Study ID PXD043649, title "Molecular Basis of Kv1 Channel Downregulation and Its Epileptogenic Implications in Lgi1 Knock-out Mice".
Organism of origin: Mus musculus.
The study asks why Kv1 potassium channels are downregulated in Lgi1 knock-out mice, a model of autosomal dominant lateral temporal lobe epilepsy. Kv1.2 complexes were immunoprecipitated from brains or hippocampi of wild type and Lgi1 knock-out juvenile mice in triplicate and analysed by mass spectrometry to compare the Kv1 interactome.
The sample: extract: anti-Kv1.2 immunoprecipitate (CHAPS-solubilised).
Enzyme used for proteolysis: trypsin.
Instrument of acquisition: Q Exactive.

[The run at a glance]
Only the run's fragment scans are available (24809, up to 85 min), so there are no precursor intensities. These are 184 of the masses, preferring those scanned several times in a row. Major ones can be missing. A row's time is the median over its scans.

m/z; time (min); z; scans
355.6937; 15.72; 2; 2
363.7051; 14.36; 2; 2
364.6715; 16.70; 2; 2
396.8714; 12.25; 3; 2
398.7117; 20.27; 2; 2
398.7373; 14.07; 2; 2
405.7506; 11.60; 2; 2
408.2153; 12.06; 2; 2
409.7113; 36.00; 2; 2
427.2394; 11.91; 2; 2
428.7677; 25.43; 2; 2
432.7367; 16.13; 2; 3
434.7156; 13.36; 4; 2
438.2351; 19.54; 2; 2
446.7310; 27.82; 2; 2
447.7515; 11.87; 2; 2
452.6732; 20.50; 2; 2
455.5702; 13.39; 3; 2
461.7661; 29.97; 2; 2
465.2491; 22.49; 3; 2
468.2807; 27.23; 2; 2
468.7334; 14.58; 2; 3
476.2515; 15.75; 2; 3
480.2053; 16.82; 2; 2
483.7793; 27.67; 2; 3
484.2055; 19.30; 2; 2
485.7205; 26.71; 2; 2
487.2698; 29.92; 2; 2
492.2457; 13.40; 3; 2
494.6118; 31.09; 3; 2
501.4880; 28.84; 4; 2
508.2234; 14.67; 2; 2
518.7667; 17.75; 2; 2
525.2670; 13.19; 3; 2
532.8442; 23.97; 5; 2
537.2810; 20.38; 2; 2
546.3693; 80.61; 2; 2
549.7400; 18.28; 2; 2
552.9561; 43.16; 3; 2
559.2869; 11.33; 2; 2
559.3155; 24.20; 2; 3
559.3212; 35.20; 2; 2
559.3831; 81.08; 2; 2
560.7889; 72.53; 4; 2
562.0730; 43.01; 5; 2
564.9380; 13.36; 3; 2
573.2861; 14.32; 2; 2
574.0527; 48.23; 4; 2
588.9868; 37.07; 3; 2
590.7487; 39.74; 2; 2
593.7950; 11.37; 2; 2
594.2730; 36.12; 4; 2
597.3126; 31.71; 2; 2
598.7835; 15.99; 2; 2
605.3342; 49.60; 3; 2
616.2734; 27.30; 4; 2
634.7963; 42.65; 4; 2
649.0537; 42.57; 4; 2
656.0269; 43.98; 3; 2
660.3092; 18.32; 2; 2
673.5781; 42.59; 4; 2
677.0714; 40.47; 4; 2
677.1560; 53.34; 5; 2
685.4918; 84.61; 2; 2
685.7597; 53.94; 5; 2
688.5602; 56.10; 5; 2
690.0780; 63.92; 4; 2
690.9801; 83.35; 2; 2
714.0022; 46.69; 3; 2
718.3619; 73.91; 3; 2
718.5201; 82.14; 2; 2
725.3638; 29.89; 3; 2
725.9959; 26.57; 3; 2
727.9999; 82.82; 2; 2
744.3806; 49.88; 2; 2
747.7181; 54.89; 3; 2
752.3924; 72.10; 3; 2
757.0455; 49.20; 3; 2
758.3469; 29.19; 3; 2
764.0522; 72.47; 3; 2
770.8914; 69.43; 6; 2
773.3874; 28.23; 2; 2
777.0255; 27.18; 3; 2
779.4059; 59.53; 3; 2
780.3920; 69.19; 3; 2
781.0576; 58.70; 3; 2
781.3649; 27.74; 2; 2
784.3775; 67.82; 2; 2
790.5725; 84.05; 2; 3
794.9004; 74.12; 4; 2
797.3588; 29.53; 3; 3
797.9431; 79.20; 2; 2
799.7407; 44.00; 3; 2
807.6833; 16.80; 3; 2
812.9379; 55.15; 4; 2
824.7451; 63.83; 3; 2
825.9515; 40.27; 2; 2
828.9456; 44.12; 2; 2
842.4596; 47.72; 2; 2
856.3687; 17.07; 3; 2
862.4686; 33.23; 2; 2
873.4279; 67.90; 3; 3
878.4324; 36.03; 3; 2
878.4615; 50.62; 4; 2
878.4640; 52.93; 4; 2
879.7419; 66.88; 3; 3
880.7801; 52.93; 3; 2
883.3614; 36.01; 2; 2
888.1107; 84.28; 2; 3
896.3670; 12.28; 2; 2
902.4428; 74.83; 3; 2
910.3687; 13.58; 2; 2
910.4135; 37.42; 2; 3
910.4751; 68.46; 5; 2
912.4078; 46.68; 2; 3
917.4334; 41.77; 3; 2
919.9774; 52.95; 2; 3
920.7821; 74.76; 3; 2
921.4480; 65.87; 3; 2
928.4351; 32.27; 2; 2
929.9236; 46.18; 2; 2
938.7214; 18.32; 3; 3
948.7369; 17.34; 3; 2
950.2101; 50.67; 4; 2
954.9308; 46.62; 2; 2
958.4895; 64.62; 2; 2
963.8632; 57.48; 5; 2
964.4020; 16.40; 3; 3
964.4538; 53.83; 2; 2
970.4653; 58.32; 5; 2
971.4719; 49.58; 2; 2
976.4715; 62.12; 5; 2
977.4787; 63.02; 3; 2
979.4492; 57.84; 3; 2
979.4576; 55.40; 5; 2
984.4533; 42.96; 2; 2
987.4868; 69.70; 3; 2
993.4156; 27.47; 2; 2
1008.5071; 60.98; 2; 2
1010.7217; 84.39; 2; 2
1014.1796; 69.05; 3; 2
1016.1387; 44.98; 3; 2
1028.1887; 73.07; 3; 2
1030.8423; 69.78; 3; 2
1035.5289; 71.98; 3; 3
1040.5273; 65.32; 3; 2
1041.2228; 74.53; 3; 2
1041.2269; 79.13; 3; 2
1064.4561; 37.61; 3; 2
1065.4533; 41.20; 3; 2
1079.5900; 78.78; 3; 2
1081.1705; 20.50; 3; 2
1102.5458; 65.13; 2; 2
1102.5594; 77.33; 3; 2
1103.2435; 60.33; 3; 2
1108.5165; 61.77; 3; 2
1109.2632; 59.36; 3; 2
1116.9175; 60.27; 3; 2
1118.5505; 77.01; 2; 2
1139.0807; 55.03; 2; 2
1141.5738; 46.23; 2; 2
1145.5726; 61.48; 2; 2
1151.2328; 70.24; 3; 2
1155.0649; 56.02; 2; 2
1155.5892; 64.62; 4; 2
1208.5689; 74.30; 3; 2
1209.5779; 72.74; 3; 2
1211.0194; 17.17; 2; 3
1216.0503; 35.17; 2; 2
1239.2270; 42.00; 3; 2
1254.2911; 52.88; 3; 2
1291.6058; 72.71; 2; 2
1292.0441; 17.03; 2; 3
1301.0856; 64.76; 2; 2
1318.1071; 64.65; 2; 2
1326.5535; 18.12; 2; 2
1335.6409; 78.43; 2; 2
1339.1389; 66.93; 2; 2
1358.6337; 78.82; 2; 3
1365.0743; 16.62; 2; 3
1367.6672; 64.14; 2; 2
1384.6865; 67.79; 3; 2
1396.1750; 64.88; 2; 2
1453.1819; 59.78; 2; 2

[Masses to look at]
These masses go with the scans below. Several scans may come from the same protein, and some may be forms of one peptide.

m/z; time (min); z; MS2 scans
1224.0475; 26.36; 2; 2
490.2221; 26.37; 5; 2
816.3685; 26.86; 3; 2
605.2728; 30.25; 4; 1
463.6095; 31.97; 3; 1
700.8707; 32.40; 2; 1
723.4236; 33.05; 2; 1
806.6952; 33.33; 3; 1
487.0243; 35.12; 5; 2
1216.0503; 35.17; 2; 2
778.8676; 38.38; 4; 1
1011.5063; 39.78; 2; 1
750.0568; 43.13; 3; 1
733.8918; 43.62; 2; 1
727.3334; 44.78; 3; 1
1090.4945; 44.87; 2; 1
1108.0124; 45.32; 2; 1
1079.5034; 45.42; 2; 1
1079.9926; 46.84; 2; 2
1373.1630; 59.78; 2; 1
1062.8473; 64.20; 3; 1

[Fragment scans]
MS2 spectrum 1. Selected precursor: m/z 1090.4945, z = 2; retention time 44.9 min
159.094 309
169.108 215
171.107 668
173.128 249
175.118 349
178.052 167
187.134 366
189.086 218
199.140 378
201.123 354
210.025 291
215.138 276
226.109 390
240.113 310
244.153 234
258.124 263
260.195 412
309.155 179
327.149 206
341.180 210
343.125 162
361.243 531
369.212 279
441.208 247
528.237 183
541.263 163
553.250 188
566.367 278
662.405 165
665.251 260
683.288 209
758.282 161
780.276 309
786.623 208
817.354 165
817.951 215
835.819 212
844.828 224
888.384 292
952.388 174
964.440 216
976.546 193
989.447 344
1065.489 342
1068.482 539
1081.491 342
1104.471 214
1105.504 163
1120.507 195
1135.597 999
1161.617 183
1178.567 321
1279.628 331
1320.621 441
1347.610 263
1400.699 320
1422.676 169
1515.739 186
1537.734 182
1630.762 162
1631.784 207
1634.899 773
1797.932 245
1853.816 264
Match: TPQNSDDC[Carbamidomethyl]TYNLSSTLTLK plus a sodium ion in place of a proton (+21.982 Da), site not determined - 0.40; else anything else - 0.60
Fragment annotation:
| m/z | ion |
|---|---|
| 260.195 | y2 |
| 361.243 | y3 |
| 662.405 | y6 |
| 1400.699 | y12 |
| 1515.739 | y13 |
| 1853.816 | y16 |
| 441.208 | b4 |
| 528.237 | b5 |
| 665.251 | b6 |
| 780.276 | b7 |
| 309.155 | b3-H2O |
| 1081.491 | prec-H2O++ |

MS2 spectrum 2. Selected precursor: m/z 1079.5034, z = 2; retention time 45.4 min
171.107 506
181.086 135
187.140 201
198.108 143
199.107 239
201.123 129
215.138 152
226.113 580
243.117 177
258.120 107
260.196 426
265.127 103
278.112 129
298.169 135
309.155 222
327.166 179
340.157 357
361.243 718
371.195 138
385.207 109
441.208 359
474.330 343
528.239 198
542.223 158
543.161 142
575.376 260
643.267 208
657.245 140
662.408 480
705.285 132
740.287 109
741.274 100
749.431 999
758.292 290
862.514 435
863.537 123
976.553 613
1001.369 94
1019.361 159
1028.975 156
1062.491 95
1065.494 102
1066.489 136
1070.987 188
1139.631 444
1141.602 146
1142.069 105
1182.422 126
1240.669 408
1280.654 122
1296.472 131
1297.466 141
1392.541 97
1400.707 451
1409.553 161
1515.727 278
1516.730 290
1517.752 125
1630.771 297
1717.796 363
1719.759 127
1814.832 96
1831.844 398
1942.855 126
Match: TPQNSDDC[Carbamidomethyl]TYNLSSTLTLK - 0.99
Fragment annotation:
| m/z | ion |
|---|---|
| 260.196 | y2 |
| 361.243 | y3 |
| 474.330 | y4 |
| 575.376 | y5 |
| 662.408 | y6 |
| 749.431 | y7 |
| 862.514 | y8 |
| 976.553 | y9 |
| 1139.631 | y10 |
| 1240.669 | y11 |
| 1400.707 | y12 |
| 1515.727 | y13 |
| 1630.771 | y14 |
| 1717.796 | y15 |
| 1831.844 | y16 |
| 1028.975 | y18++ |
| 199.107 | b2 |
| 327.166 | b3 |
| 441.208 | b4 |
| 528.239 | b5 |
| 643.267 | b6 |
| 758.292 | b7 |
| 1019.361 | b9 |
| 1182.422 | b10 |
| 1296.472 | b11 |
| 1409.553 | b12 |
| 1814.832 | y16-NH3 |
| 1942.855 | y17-NH3 |
| 309.155 | b3-H2O |
| 740.287 | b7-H2O |
| 741.274 | b7-NH3 |
| 1001.369 | b9-H2O |
| 1392.541 | b12-NH3 |
| 1070.987 | prec-NH3++ |
| 201.123 | int. LS |
| 215.138 | int. TL |
| 278.112 | int. YN |
| 657.245 | int. PQNSDD |
| 1297.466 | b11 isotope |
| 1516.730 | y13 isotope |

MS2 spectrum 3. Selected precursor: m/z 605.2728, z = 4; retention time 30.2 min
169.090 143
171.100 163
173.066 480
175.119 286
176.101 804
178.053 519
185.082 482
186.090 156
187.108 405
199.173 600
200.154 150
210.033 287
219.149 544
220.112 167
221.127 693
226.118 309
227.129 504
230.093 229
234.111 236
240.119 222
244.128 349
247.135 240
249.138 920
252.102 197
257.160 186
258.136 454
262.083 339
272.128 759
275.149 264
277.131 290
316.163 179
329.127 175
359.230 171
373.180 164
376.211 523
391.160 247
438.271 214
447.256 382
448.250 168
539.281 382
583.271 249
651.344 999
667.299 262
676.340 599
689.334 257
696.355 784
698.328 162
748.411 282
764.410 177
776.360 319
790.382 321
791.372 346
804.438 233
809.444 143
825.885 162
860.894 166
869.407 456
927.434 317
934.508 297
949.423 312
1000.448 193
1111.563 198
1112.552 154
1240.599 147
Match: GDVFTC[Carbamidomethyl]S[Formyl]VM[Oxidation]HEALHNHYTQK - 0.20; else GDVFT[Formyl]C[Carbamidomethyl]SVM[Oxidation]HEALHNHYTQK - 0.10; else anything else - 0.70
Fragment annotation for the first candidate:
| m/z | ion |
|---|---|
| 539.281 | y4 |
| 676.340 | y5 |
| 226.118 | y5+++ |
| 790.382 | y6 |
| 927.434 | y7 |
| 1111.563 | y9 |
| 1240.599 | y10 |
| 689.334 | y11++ |
| 1000.448 | y16++ |
| 667.299 | y16+++ |
| 272.128 | b3 |
| 257.160 | y2-H2O |
| 860.894 | y14-H2O++ |
| 244.128 | a3 |

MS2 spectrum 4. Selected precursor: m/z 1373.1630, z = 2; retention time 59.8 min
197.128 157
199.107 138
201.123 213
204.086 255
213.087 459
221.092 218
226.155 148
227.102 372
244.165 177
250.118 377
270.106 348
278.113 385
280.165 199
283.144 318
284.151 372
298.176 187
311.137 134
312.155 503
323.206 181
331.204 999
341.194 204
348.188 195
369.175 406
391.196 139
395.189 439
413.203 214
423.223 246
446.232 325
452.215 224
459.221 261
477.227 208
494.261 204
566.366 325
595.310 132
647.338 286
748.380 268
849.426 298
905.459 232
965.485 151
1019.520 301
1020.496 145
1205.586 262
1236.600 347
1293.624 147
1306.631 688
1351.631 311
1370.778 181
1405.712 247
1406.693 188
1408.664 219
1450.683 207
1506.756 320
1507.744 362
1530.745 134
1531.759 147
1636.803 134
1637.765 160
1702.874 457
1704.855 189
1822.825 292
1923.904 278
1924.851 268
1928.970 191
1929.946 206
Match: YFPDVTVTWE[Carbamidomethyl]VDGTTQTTGIENSK - 0.35; else anything else - 0.65
Fragment annotation:
| m/z | ion |
|---|---|
| 348.188 | y3 |
| 477.227 | y4 |
| 647.338 | y6 |
| 748.380 | y7 |
| 849.426 | y8 |
| 1236.600 | y12 |
| 1351.631 | y13 |
| 1450.683 | y14 |
| 1822.825 | y16 |
| 1923.904 | y17 |
| 311.137 | b2 |
| 459.221 | y4-H2O |
| 283.144 | a2 |

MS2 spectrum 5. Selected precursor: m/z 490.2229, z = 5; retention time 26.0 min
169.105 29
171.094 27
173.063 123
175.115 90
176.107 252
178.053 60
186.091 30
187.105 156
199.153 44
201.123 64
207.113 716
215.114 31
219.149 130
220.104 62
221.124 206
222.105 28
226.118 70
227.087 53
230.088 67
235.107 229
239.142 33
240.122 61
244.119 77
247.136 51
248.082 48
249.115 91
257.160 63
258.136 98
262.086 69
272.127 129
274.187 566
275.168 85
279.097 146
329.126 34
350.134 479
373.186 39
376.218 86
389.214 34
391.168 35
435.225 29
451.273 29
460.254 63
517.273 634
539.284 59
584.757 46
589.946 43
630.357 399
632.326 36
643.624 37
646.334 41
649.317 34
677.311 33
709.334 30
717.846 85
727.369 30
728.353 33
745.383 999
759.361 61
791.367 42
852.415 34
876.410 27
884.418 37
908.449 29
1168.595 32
Match: GDVFTC[Carbamidomethyl]SVM[Oxidation]HEALH[Carbamidomethyl]NHYTQK - 0.15; else GDVFTC[Carbamidomethyl]SVM[Oxidation]HEALHNH[Carbamidomethyl]YTQK - 0.15; else anything else - 0.70
Fragment annotation for the first candidate:
| m/z | ion |
|---|---|
| 275.168 | y2 |
| 376.218 | y3 |
| 539.284 | y4 |
| 226.118 | y5+++ |
| 1168.595 | y9 |
| 649.317 | y10++ |
| 717.846 | y11++ |
| 791.367 | y12++ |
| 884.418 | y14++ |
| 589.946 | y14+++ |
| 272.127 | b3 |
| 257.160 | y2-H2O |
| 709.334 | y11-NH3++ |
| 759.361 | y12-CH4SO++ |
| 852.415 | y14-CH4SO++ |

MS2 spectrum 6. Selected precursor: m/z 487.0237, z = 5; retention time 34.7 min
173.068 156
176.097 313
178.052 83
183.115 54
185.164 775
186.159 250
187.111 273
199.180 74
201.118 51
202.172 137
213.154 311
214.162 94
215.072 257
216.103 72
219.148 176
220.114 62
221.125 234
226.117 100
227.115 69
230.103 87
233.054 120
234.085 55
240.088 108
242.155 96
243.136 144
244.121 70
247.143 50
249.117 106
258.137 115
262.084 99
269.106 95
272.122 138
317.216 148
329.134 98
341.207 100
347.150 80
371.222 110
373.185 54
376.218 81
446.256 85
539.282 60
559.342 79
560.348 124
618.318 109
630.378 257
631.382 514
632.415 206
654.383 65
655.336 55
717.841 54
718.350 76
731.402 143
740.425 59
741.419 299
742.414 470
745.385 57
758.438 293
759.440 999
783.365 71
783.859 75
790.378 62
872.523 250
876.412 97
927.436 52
Match: GDVFTC[Carbamidomethyl]SVMH[Carbamidomethyl]EALHNHYTQK - 0.20; else GDVFTC[Carbamidomethyl]SVMHE[Carbamidomethyl]ALHNHYTQK - 0.20; else anything else - 0.60
Fragment annotation for the first candidate:
| m/z | ion |
|---|---|
| 376.218 | y3 |
| 539.282 | y4 |
| 226.117 | y5+++ |
| 790.378 | y6 |
| 927.436 | y7 |
| 717.841 | y11++ |
| 783.365 | y12++ |
| 876.412 | y14++ |
| 272.122 | b3 |

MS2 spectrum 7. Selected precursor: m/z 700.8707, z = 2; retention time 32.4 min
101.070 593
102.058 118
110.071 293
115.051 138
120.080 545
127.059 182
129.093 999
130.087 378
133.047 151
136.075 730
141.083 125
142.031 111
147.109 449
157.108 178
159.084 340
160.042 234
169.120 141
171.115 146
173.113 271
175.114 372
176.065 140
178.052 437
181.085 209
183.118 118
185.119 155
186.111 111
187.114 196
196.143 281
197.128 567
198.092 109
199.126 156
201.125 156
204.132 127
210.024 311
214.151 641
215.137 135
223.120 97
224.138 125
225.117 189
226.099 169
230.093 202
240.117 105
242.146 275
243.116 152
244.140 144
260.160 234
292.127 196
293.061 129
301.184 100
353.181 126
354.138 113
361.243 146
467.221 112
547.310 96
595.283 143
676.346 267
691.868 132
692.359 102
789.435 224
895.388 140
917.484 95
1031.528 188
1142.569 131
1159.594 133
Match: QIQNQLEE[Carbamidomethyl]TLK - 0.70; else anything else - 0.30
From: BAR/IMD domain-containing adapter protein 2 (Baiap2, Q8BKX1), if the peptide is right
Fragment annotation:
| m/z | ion |
|---|---|
| 147.109 | y1 |
| 361.243 | y3 |
| 547.310 | y4 |
| 676.346 | y5 |
| 789.435 | y6 |
| 917.484 | y7 |
| 1031.528 | y8 |
| 1159.594 | y9 |
| 242.146 | b2 |
| 130.087 | y1-NH3 |
| 1142.569 | y9-NH3 |
| 224.138 | b2-H2O |
| 353.181 | b3-NH3 |
| 467.221 | b4-NH3 |
| 595.283 | b5-NH3 |
| 101.070 | a1 |
| 214.151 | a2 |
| 691.868 | prec-H2O++ |
| 692.359 | prec-NH3++ |

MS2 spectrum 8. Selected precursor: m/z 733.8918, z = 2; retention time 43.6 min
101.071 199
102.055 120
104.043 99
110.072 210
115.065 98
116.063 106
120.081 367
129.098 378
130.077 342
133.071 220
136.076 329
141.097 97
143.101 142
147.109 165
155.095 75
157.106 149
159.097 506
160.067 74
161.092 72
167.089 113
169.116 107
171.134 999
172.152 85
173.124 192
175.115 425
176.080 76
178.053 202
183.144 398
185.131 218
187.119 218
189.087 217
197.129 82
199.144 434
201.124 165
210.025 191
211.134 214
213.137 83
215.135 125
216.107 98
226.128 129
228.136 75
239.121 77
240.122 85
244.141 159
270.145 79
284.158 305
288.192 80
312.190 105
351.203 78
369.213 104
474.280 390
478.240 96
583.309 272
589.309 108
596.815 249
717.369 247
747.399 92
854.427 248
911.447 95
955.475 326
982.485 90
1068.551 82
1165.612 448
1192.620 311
Match: STLPITHQDWLR - 0.99
Fragment annotation:
| m/z | ion |
|---|---|
| 474.280 | y3 |
| 589.309 | y4 |
| 717.369 | y5 |
| 854.427 | y6 |
| 955.475 | y7 |
| 478.240 | y7++ |
| 1068.551 | y8 |
| 1165.612 | y9 |
| 583.309 | y9++ |
| 189.087 | b2 |
| 284.158 | b3-H2O |
| 161.092 | a2 |
| 312.190 | int. TLP |
| 101.071 | immonium Q |
| 110.072 | immonium H |

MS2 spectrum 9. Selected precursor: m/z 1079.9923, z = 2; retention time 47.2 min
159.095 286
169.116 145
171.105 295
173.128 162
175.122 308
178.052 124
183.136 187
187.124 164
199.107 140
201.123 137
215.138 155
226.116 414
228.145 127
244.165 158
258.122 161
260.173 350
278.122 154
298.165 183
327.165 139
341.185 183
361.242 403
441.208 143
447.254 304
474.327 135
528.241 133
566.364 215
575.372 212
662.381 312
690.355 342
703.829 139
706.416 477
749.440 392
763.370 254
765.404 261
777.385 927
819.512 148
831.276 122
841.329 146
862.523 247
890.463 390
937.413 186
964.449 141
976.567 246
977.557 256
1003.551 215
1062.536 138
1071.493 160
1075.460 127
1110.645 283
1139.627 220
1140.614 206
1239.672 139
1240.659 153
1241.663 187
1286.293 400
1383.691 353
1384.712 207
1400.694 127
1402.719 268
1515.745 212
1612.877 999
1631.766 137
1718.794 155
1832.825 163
Match: TPQNSDDC[Carbamidomethyl]TYN[Deamidated]LSSTLTLK - 0.50; else anything else - 0.50
Fragment annotation:
| m/z | ion |
|---|---|
| 361.242 | y3 |
| 474.327 | y4 |
| 575.372 | y5 |
| 749.440 | y7 |
| 862.523 | y8 |
| 977.557 | y9 |
| 1140.614 | y10 |
| 1241.663 | y11 |
| 1631.766 | y14 |
| 1718.794 | y15 |
| 1832.825 | y16 |
| 199.107 | b2 |
| 327.165 | b3 |
| 441.208 | b4 |
| 528.241 | b5 |
| 1383.691 | y12-H2O |
| 1071.493 | prec-NH3++ |

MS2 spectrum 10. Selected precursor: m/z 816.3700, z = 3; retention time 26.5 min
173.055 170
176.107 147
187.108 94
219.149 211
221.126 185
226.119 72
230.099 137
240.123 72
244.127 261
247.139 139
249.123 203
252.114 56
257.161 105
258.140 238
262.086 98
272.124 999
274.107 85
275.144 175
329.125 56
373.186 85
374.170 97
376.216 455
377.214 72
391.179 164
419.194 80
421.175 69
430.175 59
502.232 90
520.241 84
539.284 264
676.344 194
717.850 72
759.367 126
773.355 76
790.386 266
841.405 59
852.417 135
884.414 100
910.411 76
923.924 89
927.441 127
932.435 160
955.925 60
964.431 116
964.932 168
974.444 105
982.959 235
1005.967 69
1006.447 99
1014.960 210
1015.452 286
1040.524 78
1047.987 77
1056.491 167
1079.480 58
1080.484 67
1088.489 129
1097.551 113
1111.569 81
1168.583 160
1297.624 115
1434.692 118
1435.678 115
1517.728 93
Match: GDVFTC[Carbamidomethyl]SVM[Oxidation]HE[Carbamidomethyl]ALHNHYTQK - 0.65; else GDVFTC[Carbamidomethyl]SVM[Oxidation]H[Carbamidomethyl]EALHNHYTQK - 0.05; else anything else - 0.30
Fragment annotation for the first candidate:
| m/z | ion |
|---|---|
| 376.216 | y3 |
| 539.284 | y4 |
| 676.344 | y5 |
| 790.386 | y6 |
| 927.441 | y7 |
| 1040.524 | y8 |
| 1111.569 | y9 |
| 1297.624 | y10 |
| 1434.692 | y11 |
| 717.850 | y11++ |
| 884.414 | y14++ |
| 964.431 | y15++ |
| 1014.960 | y16++ |
| 1088.489 | y17++ |
| 173.055 | b2 |
| 272.124 | b3 |
| 419.194 | b4 |
| 520.241 | b5 |
| 257.161 | y2-H2O |
| 773.355 | y6-NH3 |
| 910.411 | y7-NH3 |
| 1517.728 | y12-CH4SO |
| 852.417 | y14-CH4SO++ |
| 932.435 | y15-CH4SO++ |
| 955.925 | y15-NH3++ |
| 982.959 | y16-CH4SO++ |
| 1006.447 | y16-NH3++ |
| 1056.491 | y17-CH4SO++ |
| 1079.480 | y17-H2O++ |
| 502.232 | b5-H2O |
| 244.127 | a3 |
| 187.108 | int. SV |
| 249.123 | int. FT |
| 262.086 | int. TC[Carbamidomethyl] |
| 964.932 | y15++ isotope |

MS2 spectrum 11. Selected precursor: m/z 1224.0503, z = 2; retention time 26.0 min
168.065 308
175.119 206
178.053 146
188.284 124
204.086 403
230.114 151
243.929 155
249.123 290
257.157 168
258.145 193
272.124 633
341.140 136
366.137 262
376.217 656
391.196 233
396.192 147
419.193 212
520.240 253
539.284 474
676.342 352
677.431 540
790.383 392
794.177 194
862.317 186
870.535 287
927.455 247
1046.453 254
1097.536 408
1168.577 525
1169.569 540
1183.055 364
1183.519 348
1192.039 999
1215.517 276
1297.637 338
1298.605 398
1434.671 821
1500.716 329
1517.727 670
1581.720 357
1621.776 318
Match: GDVFTC[Carbamidomethyl]SVM[Oxidation]HEALH[Carbamidomethyl]NHYTQK - 0.55; else anything else - 0.45
Fragment annotation:
| m/z | ion |
|---|---|
| 376.217 | y3 |
| 539.284 | y4 |
| 676.342 | y5 |
| 790.383 | y6 |
| 1097.536 | y8 |
| 1168.577 | y9 |
| 1297.637 | y10 |
| 1434.671 | y11 |
| 1581.720 | y12 |
| 272.124 | b3 |
| 419.193 | b4 |
| 520.240 | b5 |
| 258.145 | y2-NH3 |
| 1517.727 | y12-CH4SO |
| 391.196 | a4 |
| 1192.039 | prec-CH4SO++ |
| 1215.517 | prec-NH3++ |
| 230.114 | int. TQ |
| 249.123 | int. FT |

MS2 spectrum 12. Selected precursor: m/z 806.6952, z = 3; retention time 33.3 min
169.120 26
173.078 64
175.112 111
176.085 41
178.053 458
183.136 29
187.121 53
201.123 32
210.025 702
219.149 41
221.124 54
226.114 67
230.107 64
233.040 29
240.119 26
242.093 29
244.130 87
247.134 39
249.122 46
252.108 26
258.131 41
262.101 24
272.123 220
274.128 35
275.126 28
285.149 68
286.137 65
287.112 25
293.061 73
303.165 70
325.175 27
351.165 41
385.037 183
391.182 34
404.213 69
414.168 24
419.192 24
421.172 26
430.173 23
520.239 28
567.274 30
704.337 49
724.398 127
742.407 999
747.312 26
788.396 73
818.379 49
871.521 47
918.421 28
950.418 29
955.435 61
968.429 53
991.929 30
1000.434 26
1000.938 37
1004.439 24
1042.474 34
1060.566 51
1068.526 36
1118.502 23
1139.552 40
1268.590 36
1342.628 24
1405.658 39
Match: GDVFTC[Carbamidomethyl]SVM[Oxidation]HEALHNHYTQK[Formyl] - 0.25; else GDVFTC[Carbamidomethyl]SVM[Oxidation]HEALHNHYT[Formyl]QK - 0.10; else anything else - 0.65
Fragment annotation for the first candidate:
| m/z | ion |
|---|---|
| 303.165 | y2 |
| 404.213 | y3 |
| 567.274 | y4 |
| 704.337 | y5 |
| 818.379 | y6 |
| 955.435 | y7 |
| 1068.526 | y8 |
| 1139.552 | y9 |
| 1268.590 | y10 |
| 1405.658 | y11 |
| 1000.434 | y16++ |
| 272.123 | b3 |
| 419.192 | b4 |
| 520.239 | b5 |
| 286.137 | y2-NH3 |
| 991.929 | y16-NH3++ |
| 244.130 | a3 |
| 1000.938 | y16++ isotope |

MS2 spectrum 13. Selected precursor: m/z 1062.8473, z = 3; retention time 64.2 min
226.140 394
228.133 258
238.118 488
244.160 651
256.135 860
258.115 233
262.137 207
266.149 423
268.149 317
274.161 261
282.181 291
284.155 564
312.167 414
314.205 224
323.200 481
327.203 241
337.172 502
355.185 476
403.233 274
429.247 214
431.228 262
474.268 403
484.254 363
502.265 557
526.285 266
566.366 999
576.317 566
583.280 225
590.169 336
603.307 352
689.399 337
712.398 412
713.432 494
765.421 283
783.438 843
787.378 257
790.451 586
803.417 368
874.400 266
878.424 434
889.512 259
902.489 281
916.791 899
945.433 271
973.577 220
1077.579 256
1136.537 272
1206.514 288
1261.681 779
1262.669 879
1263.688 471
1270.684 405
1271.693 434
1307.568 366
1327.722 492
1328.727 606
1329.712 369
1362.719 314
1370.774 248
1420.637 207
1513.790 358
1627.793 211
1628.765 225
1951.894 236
Match: [Acetyl]-GQPKAPSVFPLAPC[Carbamidomethyl]C[Carbamidomethyl]GDTPSSTVTLGC[Carbamidomethyl]LVK - 0.65; else GQPK[Acetyl]APSVFPLAPC[Carbamidomethyl]C[Carbamidomethyl]GDTPSSTVTLGC[Carbamidomethyl]LVK - 0.25
Fragment annotation for the first candidate:
| m/z | ion |
|---|---|
| 576.317 | y5 |
| 689.399 | y6 |
| 790.451 | y7 |
| 889.512 | y8 |
| 1077.579 | y10 |
| 1261.681 | y12 |
| 1362.719 | y13 |
| 1951.894 | y18 |
| 526.285 | b10++ |
| 502.265 | y4-NH3 |

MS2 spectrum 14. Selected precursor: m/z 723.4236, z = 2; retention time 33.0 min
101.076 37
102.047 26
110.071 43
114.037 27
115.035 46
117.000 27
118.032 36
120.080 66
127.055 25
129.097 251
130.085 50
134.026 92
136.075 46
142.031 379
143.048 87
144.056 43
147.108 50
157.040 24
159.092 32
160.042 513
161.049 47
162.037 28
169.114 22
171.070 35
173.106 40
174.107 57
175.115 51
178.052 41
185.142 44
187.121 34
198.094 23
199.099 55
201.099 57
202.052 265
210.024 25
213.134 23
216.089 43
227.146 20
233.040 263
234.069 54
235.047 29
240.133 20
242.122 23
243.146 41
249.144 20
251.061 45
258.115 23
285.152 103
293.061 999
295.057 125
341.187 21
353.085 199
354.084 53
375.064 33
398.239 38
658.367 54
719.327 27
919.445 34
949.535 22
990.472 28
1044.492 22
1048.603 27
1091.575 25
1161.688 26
Match: not identified

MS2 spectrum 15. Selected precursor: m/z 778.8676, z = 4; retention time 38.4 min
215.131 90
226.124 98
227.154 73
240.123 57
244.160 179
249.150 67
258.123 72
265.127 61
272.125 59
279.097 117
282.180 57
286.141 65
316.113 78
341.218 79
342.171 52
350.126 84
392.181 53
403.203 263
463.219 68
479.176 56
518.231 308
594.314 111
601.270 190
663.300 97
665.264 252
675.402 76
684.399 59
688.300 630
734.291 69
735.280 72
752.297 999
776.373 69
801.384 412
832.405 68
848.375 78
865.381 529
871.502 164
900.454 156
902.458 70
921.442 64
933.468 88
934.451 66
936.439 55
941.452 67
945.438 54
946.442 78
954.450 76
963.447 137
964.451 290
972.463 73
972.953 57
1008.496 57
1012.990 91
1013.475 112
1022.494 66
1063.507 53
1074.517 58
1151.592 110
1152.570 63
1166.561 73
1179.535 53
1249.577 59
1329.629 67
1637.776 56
Match: none found

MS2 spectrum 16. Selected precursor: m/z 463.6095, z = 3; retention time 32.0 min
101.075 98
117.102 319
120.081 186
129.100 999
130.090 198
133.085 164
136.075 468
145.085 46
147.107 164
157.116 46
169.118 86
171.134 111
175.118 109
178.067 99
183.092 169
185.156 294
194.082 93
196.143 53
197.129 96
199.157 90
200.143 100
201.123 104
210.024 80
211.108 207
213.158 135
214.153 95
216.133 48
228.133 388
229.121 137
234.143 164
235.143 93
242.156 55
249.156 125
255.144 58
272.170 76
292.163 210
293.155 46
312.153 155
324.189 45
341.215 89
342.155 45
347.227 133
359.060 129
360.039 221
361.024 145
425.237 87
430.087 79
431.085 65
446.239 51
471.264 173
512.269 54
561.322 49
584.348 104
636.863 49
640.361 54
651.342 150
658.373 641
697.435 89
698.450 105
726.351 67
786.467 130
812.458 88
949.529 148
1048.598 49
Match: VQIVYKPVDLSK - 0.99
From: Microtubule-associated protein tau (Mapt, P10637)
Fragment annotation:
| m/z | ion |
|---|---|
| 234.143 | y2 |
| 347.227 | y3 |
| 561.322 | y5 |
| 658.373 | y6 |
| 786.467 | y7 |
| 949.529 | y8 |
| 1048.598 | y9 |
| 228.133 | b2 |
| 341.215 | b3 |
| 129.100 | y1-H2O |
| 216.133 | y2-H2O |
| 640.361 | y6-H2O |
| 636.863 | y11-NH3++ |
| 211.108 | b2-NH3 |
| 324.189 | b3-NH3 |
| 312.153 | int. PVD |
| 425.237 | int. PVDL |
| 512.269 | int. PVDLS |
| 136.075 | immonium Y |

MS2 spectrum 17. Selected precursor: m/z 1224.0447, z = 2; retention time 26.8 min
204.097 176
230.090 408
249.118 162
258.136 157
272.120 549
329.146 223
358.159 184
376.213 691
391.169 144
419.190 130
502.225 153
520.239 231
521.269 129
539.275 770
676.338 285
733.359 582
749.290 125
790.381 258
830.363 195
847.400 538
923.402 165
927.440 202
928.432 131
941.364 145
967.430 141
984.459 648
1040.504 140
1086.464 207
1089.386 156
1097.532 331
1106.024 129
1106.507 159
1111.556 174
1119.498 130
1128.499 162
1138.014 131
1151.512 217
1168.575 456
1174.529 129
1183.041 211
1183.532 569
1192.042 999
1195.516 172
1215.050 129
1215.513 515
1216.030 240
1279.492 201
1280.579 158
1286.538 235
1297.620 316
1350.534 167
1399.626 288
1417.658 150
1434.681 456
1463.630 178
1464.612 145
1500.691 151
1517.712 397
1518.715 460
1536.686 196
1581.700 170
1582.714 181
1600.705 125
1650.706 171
Match: GDVFTC[Carbamidomethyl]SVM[Oxidation]HEALHNH[Carbamidomethyl]YTQK - 0.50; else GDVFTC[Carbamidomethyl]SVM[Oxidation]HEALH[Carbamidomethyl]NHYTQK - 0.25; else anything else - 0.25
Fragment annotation for the first candidate:
| m/z | ion |
|---|---|
| 376.213 | y3 |
| 539.275 | y4 |
| 733.359 | y5 |
| 847.400 | y6 |
| 984.459 | y7 |
| 1097.532 | y8 |
| 1168.575 | y9 |
| 1297.620 | y10 |
| 1434.681 | y11 |
| 1581.700 | y12 |
| 1138.014 | y18++ |
| 1195.516 | y19++ |
| 272.120 | b3 |
| 419.190 | b4 |
| 520.239 | b5 |
| 1279.492 | b11 |
| 1350.534 | b12 |
| 1463.630 | b13 |
| 1600.705 | b14 |
| 521.269 | y4-H2O |
| 830.363 | y6-NH3 |
| 967.430 | y7-NH3 |
| 1280.579 | y10-NH3 |
| 1417.658 | y11-NH3 |
| 1517.712 | y12-CH4SO |
| 502.225 | b5-H2O |
| 749.290 | b7-H2O |
| 1086.464 | b10-CH4SO |
| 1286.538 | b12-CH4SO |
| 1399.626 | b13-CH4SO |
| 1536.686 | b14-CH4SO |
| 1192.042 | prec-CH4SO++ |
| 1215.050 | prec-H2O++ |
| 1215.513 | prec-NH3++ |
| 1518.715 | y12-CH4SO isotope |
| 1582.714 | y12 isotope |

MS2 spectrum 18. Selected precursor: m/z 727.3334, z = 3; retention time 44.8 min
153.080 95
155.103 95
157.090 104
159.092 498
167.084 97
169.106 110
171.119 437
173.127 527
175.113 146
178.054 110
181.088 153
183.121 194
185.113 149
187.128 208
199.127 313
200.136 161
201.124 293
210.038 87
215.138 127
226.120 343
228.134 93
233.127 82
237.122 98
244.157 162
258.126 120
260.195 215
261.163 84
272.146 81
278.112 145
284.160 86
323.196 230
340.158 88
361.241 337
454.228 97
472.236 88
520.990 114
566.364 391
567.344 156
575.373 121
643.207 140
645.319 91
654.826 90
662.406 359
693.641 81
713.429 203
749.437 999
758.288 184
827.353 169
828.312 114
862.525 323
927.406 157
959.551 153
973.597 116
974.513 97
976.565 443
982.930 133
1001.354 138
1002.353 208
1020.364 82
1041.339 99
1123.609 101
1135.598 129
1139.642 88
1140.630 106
Compared with scan 2, this peptide measures about 21.99 Da heavier. Recurring here: scan 2's y2, y3, y5, y6, y7, y8, y9 and y10. Shifted by that mass: scan 2's b9 to 1041.339.
Match: TPQNSDDC[Carbamidomethyl]TYNLSSTLTLK, carrying a sodium ion in place of a proton (+21.982 Da) at an undetermined site - 0.90
Fragment annotation:
| m/z | ion |
|---|---|
| 260.195 | y2 |
| 361.241 | y3 |
| 575.373 | y5 |
| 662.406 | y6 |
| 749.437 | y7 |
| 862.525 | y8 |
| 976.565 | y9 |
| 1139.642 | y10 |
| 927.406 | y16++ |
| 693.641 | y18+++ |
| 1041.339 | b9 |
| 323.196 | y6-NH3++ |
| 959.551 | y9-NH3 |
| 982.930 | y17-NH3++ |
| 340.158 | int. PQN |

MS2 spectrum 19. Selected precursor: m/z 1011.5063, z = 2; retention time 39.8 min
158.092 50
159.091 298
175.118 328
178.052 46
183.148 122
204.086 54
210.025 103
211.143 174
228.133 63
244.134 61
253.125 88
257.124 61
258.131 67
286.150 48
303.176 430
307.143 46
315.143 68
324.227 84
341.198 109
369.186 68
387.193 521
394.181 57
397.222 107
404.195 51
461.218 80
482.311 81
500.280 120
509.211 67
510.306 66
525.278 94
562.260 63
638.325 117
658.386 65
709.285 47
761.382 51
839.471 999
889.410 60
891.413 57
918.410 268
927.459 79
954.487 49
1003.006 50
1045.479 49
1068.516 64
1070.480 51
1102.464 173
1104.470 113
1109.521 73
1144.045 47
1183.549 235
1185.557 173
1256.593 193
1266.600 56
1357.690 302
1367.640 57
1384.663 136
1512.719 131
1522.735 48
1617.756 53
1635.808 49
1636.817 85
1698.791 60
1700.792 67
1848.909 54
Match: LPLWQQAC[Carbamidomethyl]ADPNKIPDR - 0.99
From: BAR/IMD domain-containing adapter protein 2 (Baiap2, Q8BKX1)
Fragment annotation:
| m/z | ion |
|---|---|
| 175.118 | y1 |
| 387.193 | y3 |
| 500.280 | y4 |
| 839.471 | y7 |
| 954.487 | y8 |
| 1185.557 | y10 |
| 1256.593 | y11 |
| 1384.663 | y12 |
| 1512.719 | y13 |
| 1698.791 | y14 |
| 211.143 | b2 |
| 324.227 | b3 |
| 510.306 | b4 |
| 1068.516 | b9 |
| 1183.549 | b10 |
| 1522.735 | b13 |
| 1635.808 | b14 |
| 158.092 | y1-NH3 |
| 369.186 | y3-H2O |
| 1367.640 | y12-NH3 |
| 183.148 | a2 |
| 482.311 | a4 |
| 1003.006 | prec-NH3++ |
| 257.124 | int. QQ |
| 315.143 | int. WQ |
| 397.222 | int. PLW |
| 525.278 | int. PLWQ |
| 159.091 | immonium W |
| 1636.817 | b14 isotope |

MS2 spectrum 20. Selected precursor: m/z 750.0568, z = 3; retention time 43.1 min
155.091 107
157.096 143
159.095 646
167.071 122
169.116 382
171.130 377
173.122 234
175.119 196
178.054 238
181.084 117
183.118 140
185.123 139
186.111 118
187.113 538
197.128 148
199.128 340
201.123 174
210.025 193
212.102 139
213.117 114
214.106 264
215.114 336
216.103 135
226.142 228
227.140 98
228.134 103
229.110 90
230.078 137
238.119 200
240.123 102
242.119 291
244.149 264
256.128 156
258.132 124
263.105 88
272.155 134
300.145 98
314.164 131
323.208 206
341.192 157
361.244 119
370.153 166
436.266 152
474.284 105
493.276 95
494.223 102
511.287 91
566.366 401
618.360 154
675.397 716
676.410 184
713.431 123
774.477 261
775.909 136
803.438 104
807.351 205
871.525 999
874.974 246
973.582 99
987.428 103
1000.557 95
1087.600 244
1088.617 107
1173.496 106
Match: DVVM[Dioxidation]TQTPASVSEPVGGTVTIK - 0.35; else anything else - 0.65
Fragment annotation:
| m/z | ion |
|---|---|
| 361.244 | y3 |
| 675.397 | y7 |
| 774.477 | y8 |
| 871.525 | y9 |
| 436.266 | y9++ |
| 1000.557 | y10 |
| 1087.600 | y11 |
| 807.351 | b7 |
| 238.119 | int. PAS-H2O |
| 256.128 | int. PAS |
| 511.287 | int. PVGGTV |

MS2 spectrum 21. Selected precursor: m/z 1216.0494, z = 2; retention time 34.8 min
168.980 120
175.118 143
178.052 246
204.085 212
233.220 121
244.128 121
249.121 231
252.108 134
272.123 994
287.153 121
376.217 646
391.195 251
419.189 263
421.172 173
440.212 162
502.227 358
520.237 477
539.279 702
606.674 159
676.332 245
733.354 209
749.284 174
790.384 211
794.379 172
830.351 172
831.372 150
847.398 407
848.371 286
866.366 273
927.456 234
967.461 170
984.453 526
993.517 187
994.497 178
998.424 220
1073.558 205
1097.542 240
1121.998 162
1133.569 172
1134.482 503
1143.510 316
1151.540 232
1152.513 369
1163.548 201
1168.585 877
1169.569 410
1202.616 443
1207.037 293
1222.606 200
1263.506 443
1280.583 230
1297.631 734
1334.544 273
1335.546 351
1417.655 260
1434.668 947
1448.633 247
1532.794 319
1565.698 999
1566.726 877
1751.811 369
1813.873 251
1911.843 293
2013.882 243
Match: GDVFTC[Carbamidomethyl]SVMHEALHNH[Carbamidomethyl]YTQK - 0.50; else GDVFTC[Carbamidomethyl]SVMHEALH[Carbamidomethyl]NHYTQK - 0.25; else anything else - 0.25
Fragment annotation for the first candidate:
| m/z | ion |
|---|---|
| 376.217 | y3 |
| 539.279 | y4 |
| 733.354 | y5 |
| 847.398 | y6 |
| 984.453 | y7 |
| 1097.542 | y8 |
| 1168.585 | y9 |
| 1297.631 | y10 |
| 1434.668 | y11 |
| 1565.698 | y12 |
| 1751.811 | y14 |
| 1911.843 | y15 |
| 272.123 | b3 |
| 419.189 | b4 |
| 520.237 | b5 |
| 866.366 | b8 |
| 1263.506 | b11 |
| 1334.544 | b12 |
| 1151.540 | y9-NH3 |
| 1280.583 | y10-NH3 |
| 1417.655 | y11-NH3 |
| 998.424 | y16-NH3++ |
| 502.227 | b5-H2O |
| 749.284 | b7-H2O |
| 244.128 | a3 |
| 391.195 | a4 |
| 1207.037 | prec-H2O++ |
| 249.121 | int. FT |
| 252.108 | int. HN |
| 1335.546 | b12 isotope |

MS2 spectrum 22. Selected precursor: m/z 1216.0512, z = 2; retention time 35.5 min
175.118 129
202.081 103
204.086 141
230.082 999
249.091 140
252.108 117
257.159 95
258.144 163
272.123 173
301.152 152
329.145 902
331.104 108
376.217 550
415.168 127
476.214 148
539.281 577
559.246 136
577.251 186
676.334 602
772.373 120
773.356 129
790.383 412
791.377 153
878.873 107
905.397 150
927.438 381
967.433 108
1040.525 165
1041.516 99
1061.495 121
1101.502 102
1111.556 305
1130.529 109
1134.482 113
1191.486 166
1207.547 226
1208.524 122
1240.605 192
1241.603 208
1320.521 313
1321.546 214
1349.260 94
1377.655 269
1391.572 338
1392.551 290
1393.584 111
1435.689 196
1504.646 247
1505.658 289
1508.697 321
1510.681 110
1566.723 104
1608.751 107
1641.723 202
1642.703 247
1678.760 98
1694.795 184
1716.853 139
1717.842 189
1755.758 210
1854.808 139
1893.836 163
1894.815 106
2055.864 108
Match: [Carbamidomethyl]-GDVFTC[Carbamidomethyl]SVMHEALHNHYTQK - 0.55; else GD[Carbamidomethyl]VFTC[Carbamidomethyl]SVMHEALHNHYTQK - 0.20; else anything else - 0.25
Fragment annotation for the first candidate:
| m/z | ion |
|---|---|
| 376.217 | y3 |
| 539.281 | y4 |
| 676.334 | y5 |
| 790.383 | y6 |
| 927.438 | y7 |
| 1040.525 | y8 |
| 1111.556 | y9 |
| 1240.605 | y10 |
| 1377.655 | y11 |
| 1508.697 | y12 |
| 1694.795 | y14 |
| 1854.808 | y15 |
| 1101.502 | y18++ |
| 230.082 | b2 |
| 329.145 | b3 |
| 476.214 | b4 |
| 577.251 | b5 |
| 1191.486 | b10 |
| 1320.521 | b11 |
| 1391.572 | b12 |
| 1504.646 | b13 |
| 1641.723 | b14 |
| 1755.758 | b15 |
| 2055.864 | b17 |
| 257.159 | y2-H2O |
| 258.144 | y2-NH3 |
| 772.373 | y6-H2O |
| 773.356 | y6-NH3 |
| 559.246 | b5-H2O |
| 905.397 | b8-H2O |
| 1134.482 | b19-NH3++ |
| 202.081 | a2 |
| 301.152 | a3 |
| 1207.547 | prec-NH3++ |
| 252.108 | int. HN |
| 415.168 | int. NHY |
| 1241.603 | y10 isotope |
| 1505.658 | b13 isotope |

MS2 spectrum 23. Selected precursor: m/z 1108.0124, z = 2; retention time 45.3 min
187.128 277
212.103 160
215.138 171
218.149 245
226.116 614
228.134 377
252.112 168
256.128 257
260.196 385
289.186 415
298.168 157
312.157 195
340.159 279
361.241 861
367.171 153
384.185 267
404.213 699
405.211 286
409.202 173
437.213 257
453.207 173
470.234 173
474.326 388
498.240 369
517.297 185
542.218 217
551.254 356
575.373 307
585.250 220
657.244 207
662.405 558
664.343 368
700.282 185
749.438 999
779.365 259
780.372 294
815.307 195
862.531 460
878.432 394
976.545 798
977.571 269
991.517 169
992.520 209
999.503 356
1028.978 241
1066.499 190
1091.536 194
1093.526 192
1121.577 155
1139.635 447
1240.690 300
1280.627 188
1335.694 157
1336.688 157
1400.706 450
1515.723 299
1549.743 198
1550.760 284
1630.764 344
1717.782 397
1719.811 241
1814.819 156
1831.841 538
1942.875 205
Relative to scan 2, the neutral mass is about 57.02 Da heavier. The peaks in common include scan 2's y10, y11, y12, y13, y14, y15, y16 and y18++. Moved by the same mass: that scan's b2 to 256.128, b3 to 384.185, b6 to 700.282, b7 to 815.307.
Match: [Carbamidomethyl]-TPQNSDDC[Carbamidomethyl]TYNLSSTLTLK - 0.70; else anything else - 0.30
Fragment annotation:
| m/z | ion |
|---|---|
| 260.196 | y2 |
| 361.241 | y3 |
| 474.326 | y4 |
| 575.373 | y5 |
| 662.405 | y6 |
| 749.438 | y7 |
| 862.531 | y8 |
| 1139.635 | y10 |
| 1240.690 | y11 |
| 1400.706 | y12 |
| 1515.723 | y13 |
| 1630.764 | y14 |
| 1717.782 | y15 |
| 1831.841 | y16 |
| 1028.978 | y18++ |
| 256.128 | b2 |
| 384.185 | b3 |
| 498.240 | b4 |
| 700.282 | b6 |
| 815.307 | b7 |
| 1814.819 | y16-NH3 |
| 1942.875 | y17-NH3 |
| 228.134 | a2 |
| 470.234 | a4 |
| 215.138 | int. TL |
| 226.116 | int. PQ |
| 340.159 | int. PQN |
| 542.218 | int. PQNSD |
| 657.244 | int. PQNSDD |

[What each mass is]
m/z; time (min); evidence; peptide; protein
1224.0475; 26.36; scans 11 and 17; GDVFTC[Carbamidomethyl]SVM[Oxidation]HEALH[Carbamidomethyl]NHYTQK (uncertain); -
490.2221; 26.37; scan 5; GDVFTC[Carbamidomethyl]SVM[Oxidation]HEALH[Carbamidomethyl]NHYTQK (only a guess); -
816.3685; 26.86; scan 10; GDVFTC[Carbamidomethyl]SVM[Oxidation]HE[Carbamidomethyl]ALHNHYTQK (uncertain); -
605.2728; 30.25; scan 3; GDVFTC[Carbamidomethyl]S[Formyl]VM[Oxidation]HEALHNHYTQK (only a guess); -
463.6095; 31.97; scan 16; VQIVYKPVDLSK; Mapt
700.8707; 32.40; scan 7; QIQNQLEE[Carbamidomethyl]TLK (uncertain); Baiap2, if the peptide is right
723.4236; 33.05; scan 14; unknown; -
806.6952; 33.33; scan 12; GDVFTC[Carbamidomethyl]SVM[Oxidation]HEALHNHYTQK[Formyl] (only a guess); -
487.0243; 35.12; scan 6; GDVFTC[Carbamidomethyl]SVMH[Carbamidomethyl]EALHNHYTQK (only a guess); -
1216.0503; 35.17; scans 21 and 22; [Carbamidomethyl]-GDVFTC[Carbamidomethyl]SVMHEALHNHYTQK (uncertain); -
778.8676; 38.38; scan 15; unknown; -
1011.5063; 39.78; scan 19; LPLWQQAC[Carbamidomethyl]ADPNKIPDR; Baiap2
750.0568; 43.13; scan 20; DVVM[Dioxidation]TQTPASVSEPVGGTVTIK (only a guess); -
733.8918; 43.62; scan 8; STLPITHQDWLR; -
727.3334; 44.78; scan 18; TPQNSDDC[Carbamidomethyl]TYNLSSTLTLK plus a sodium ion in place of a proton (+21.982 Da), site not determined; -
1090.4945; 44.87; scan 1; TPQNSDDC[Carbamidomethyl]TYNLSSTLTLK plus a sodium ion in place of a proton (+21.982 Da), site not determined (only a guess); -
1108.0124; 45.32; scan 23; [Carbamidomethyl]-TPQNSDDC[Carbamidomethyl]TYNLSSTLTLK (uncertain); -
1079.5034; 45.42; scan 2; TPQNSDDC[Carbamidomethyl]TYNLSSTLTLK; -
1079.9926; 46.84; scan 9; TPQNSDDC[Carbamidomethyl]TYN[Deamidated]LSSTLTLK (only a guess); -
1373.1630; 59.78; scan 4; YFPDVTVTWE[Carbamidomethyl]VDGTTQTTGIENSK (only a guess); -
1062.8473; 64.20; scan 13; [Acetyl]-GQPKAPSVFPLAPC[Carbamidomethyl]C[Carbamidomethyl]GDTPSSTVTLGC[Carbamidomethyl]LVK (site uncertain); -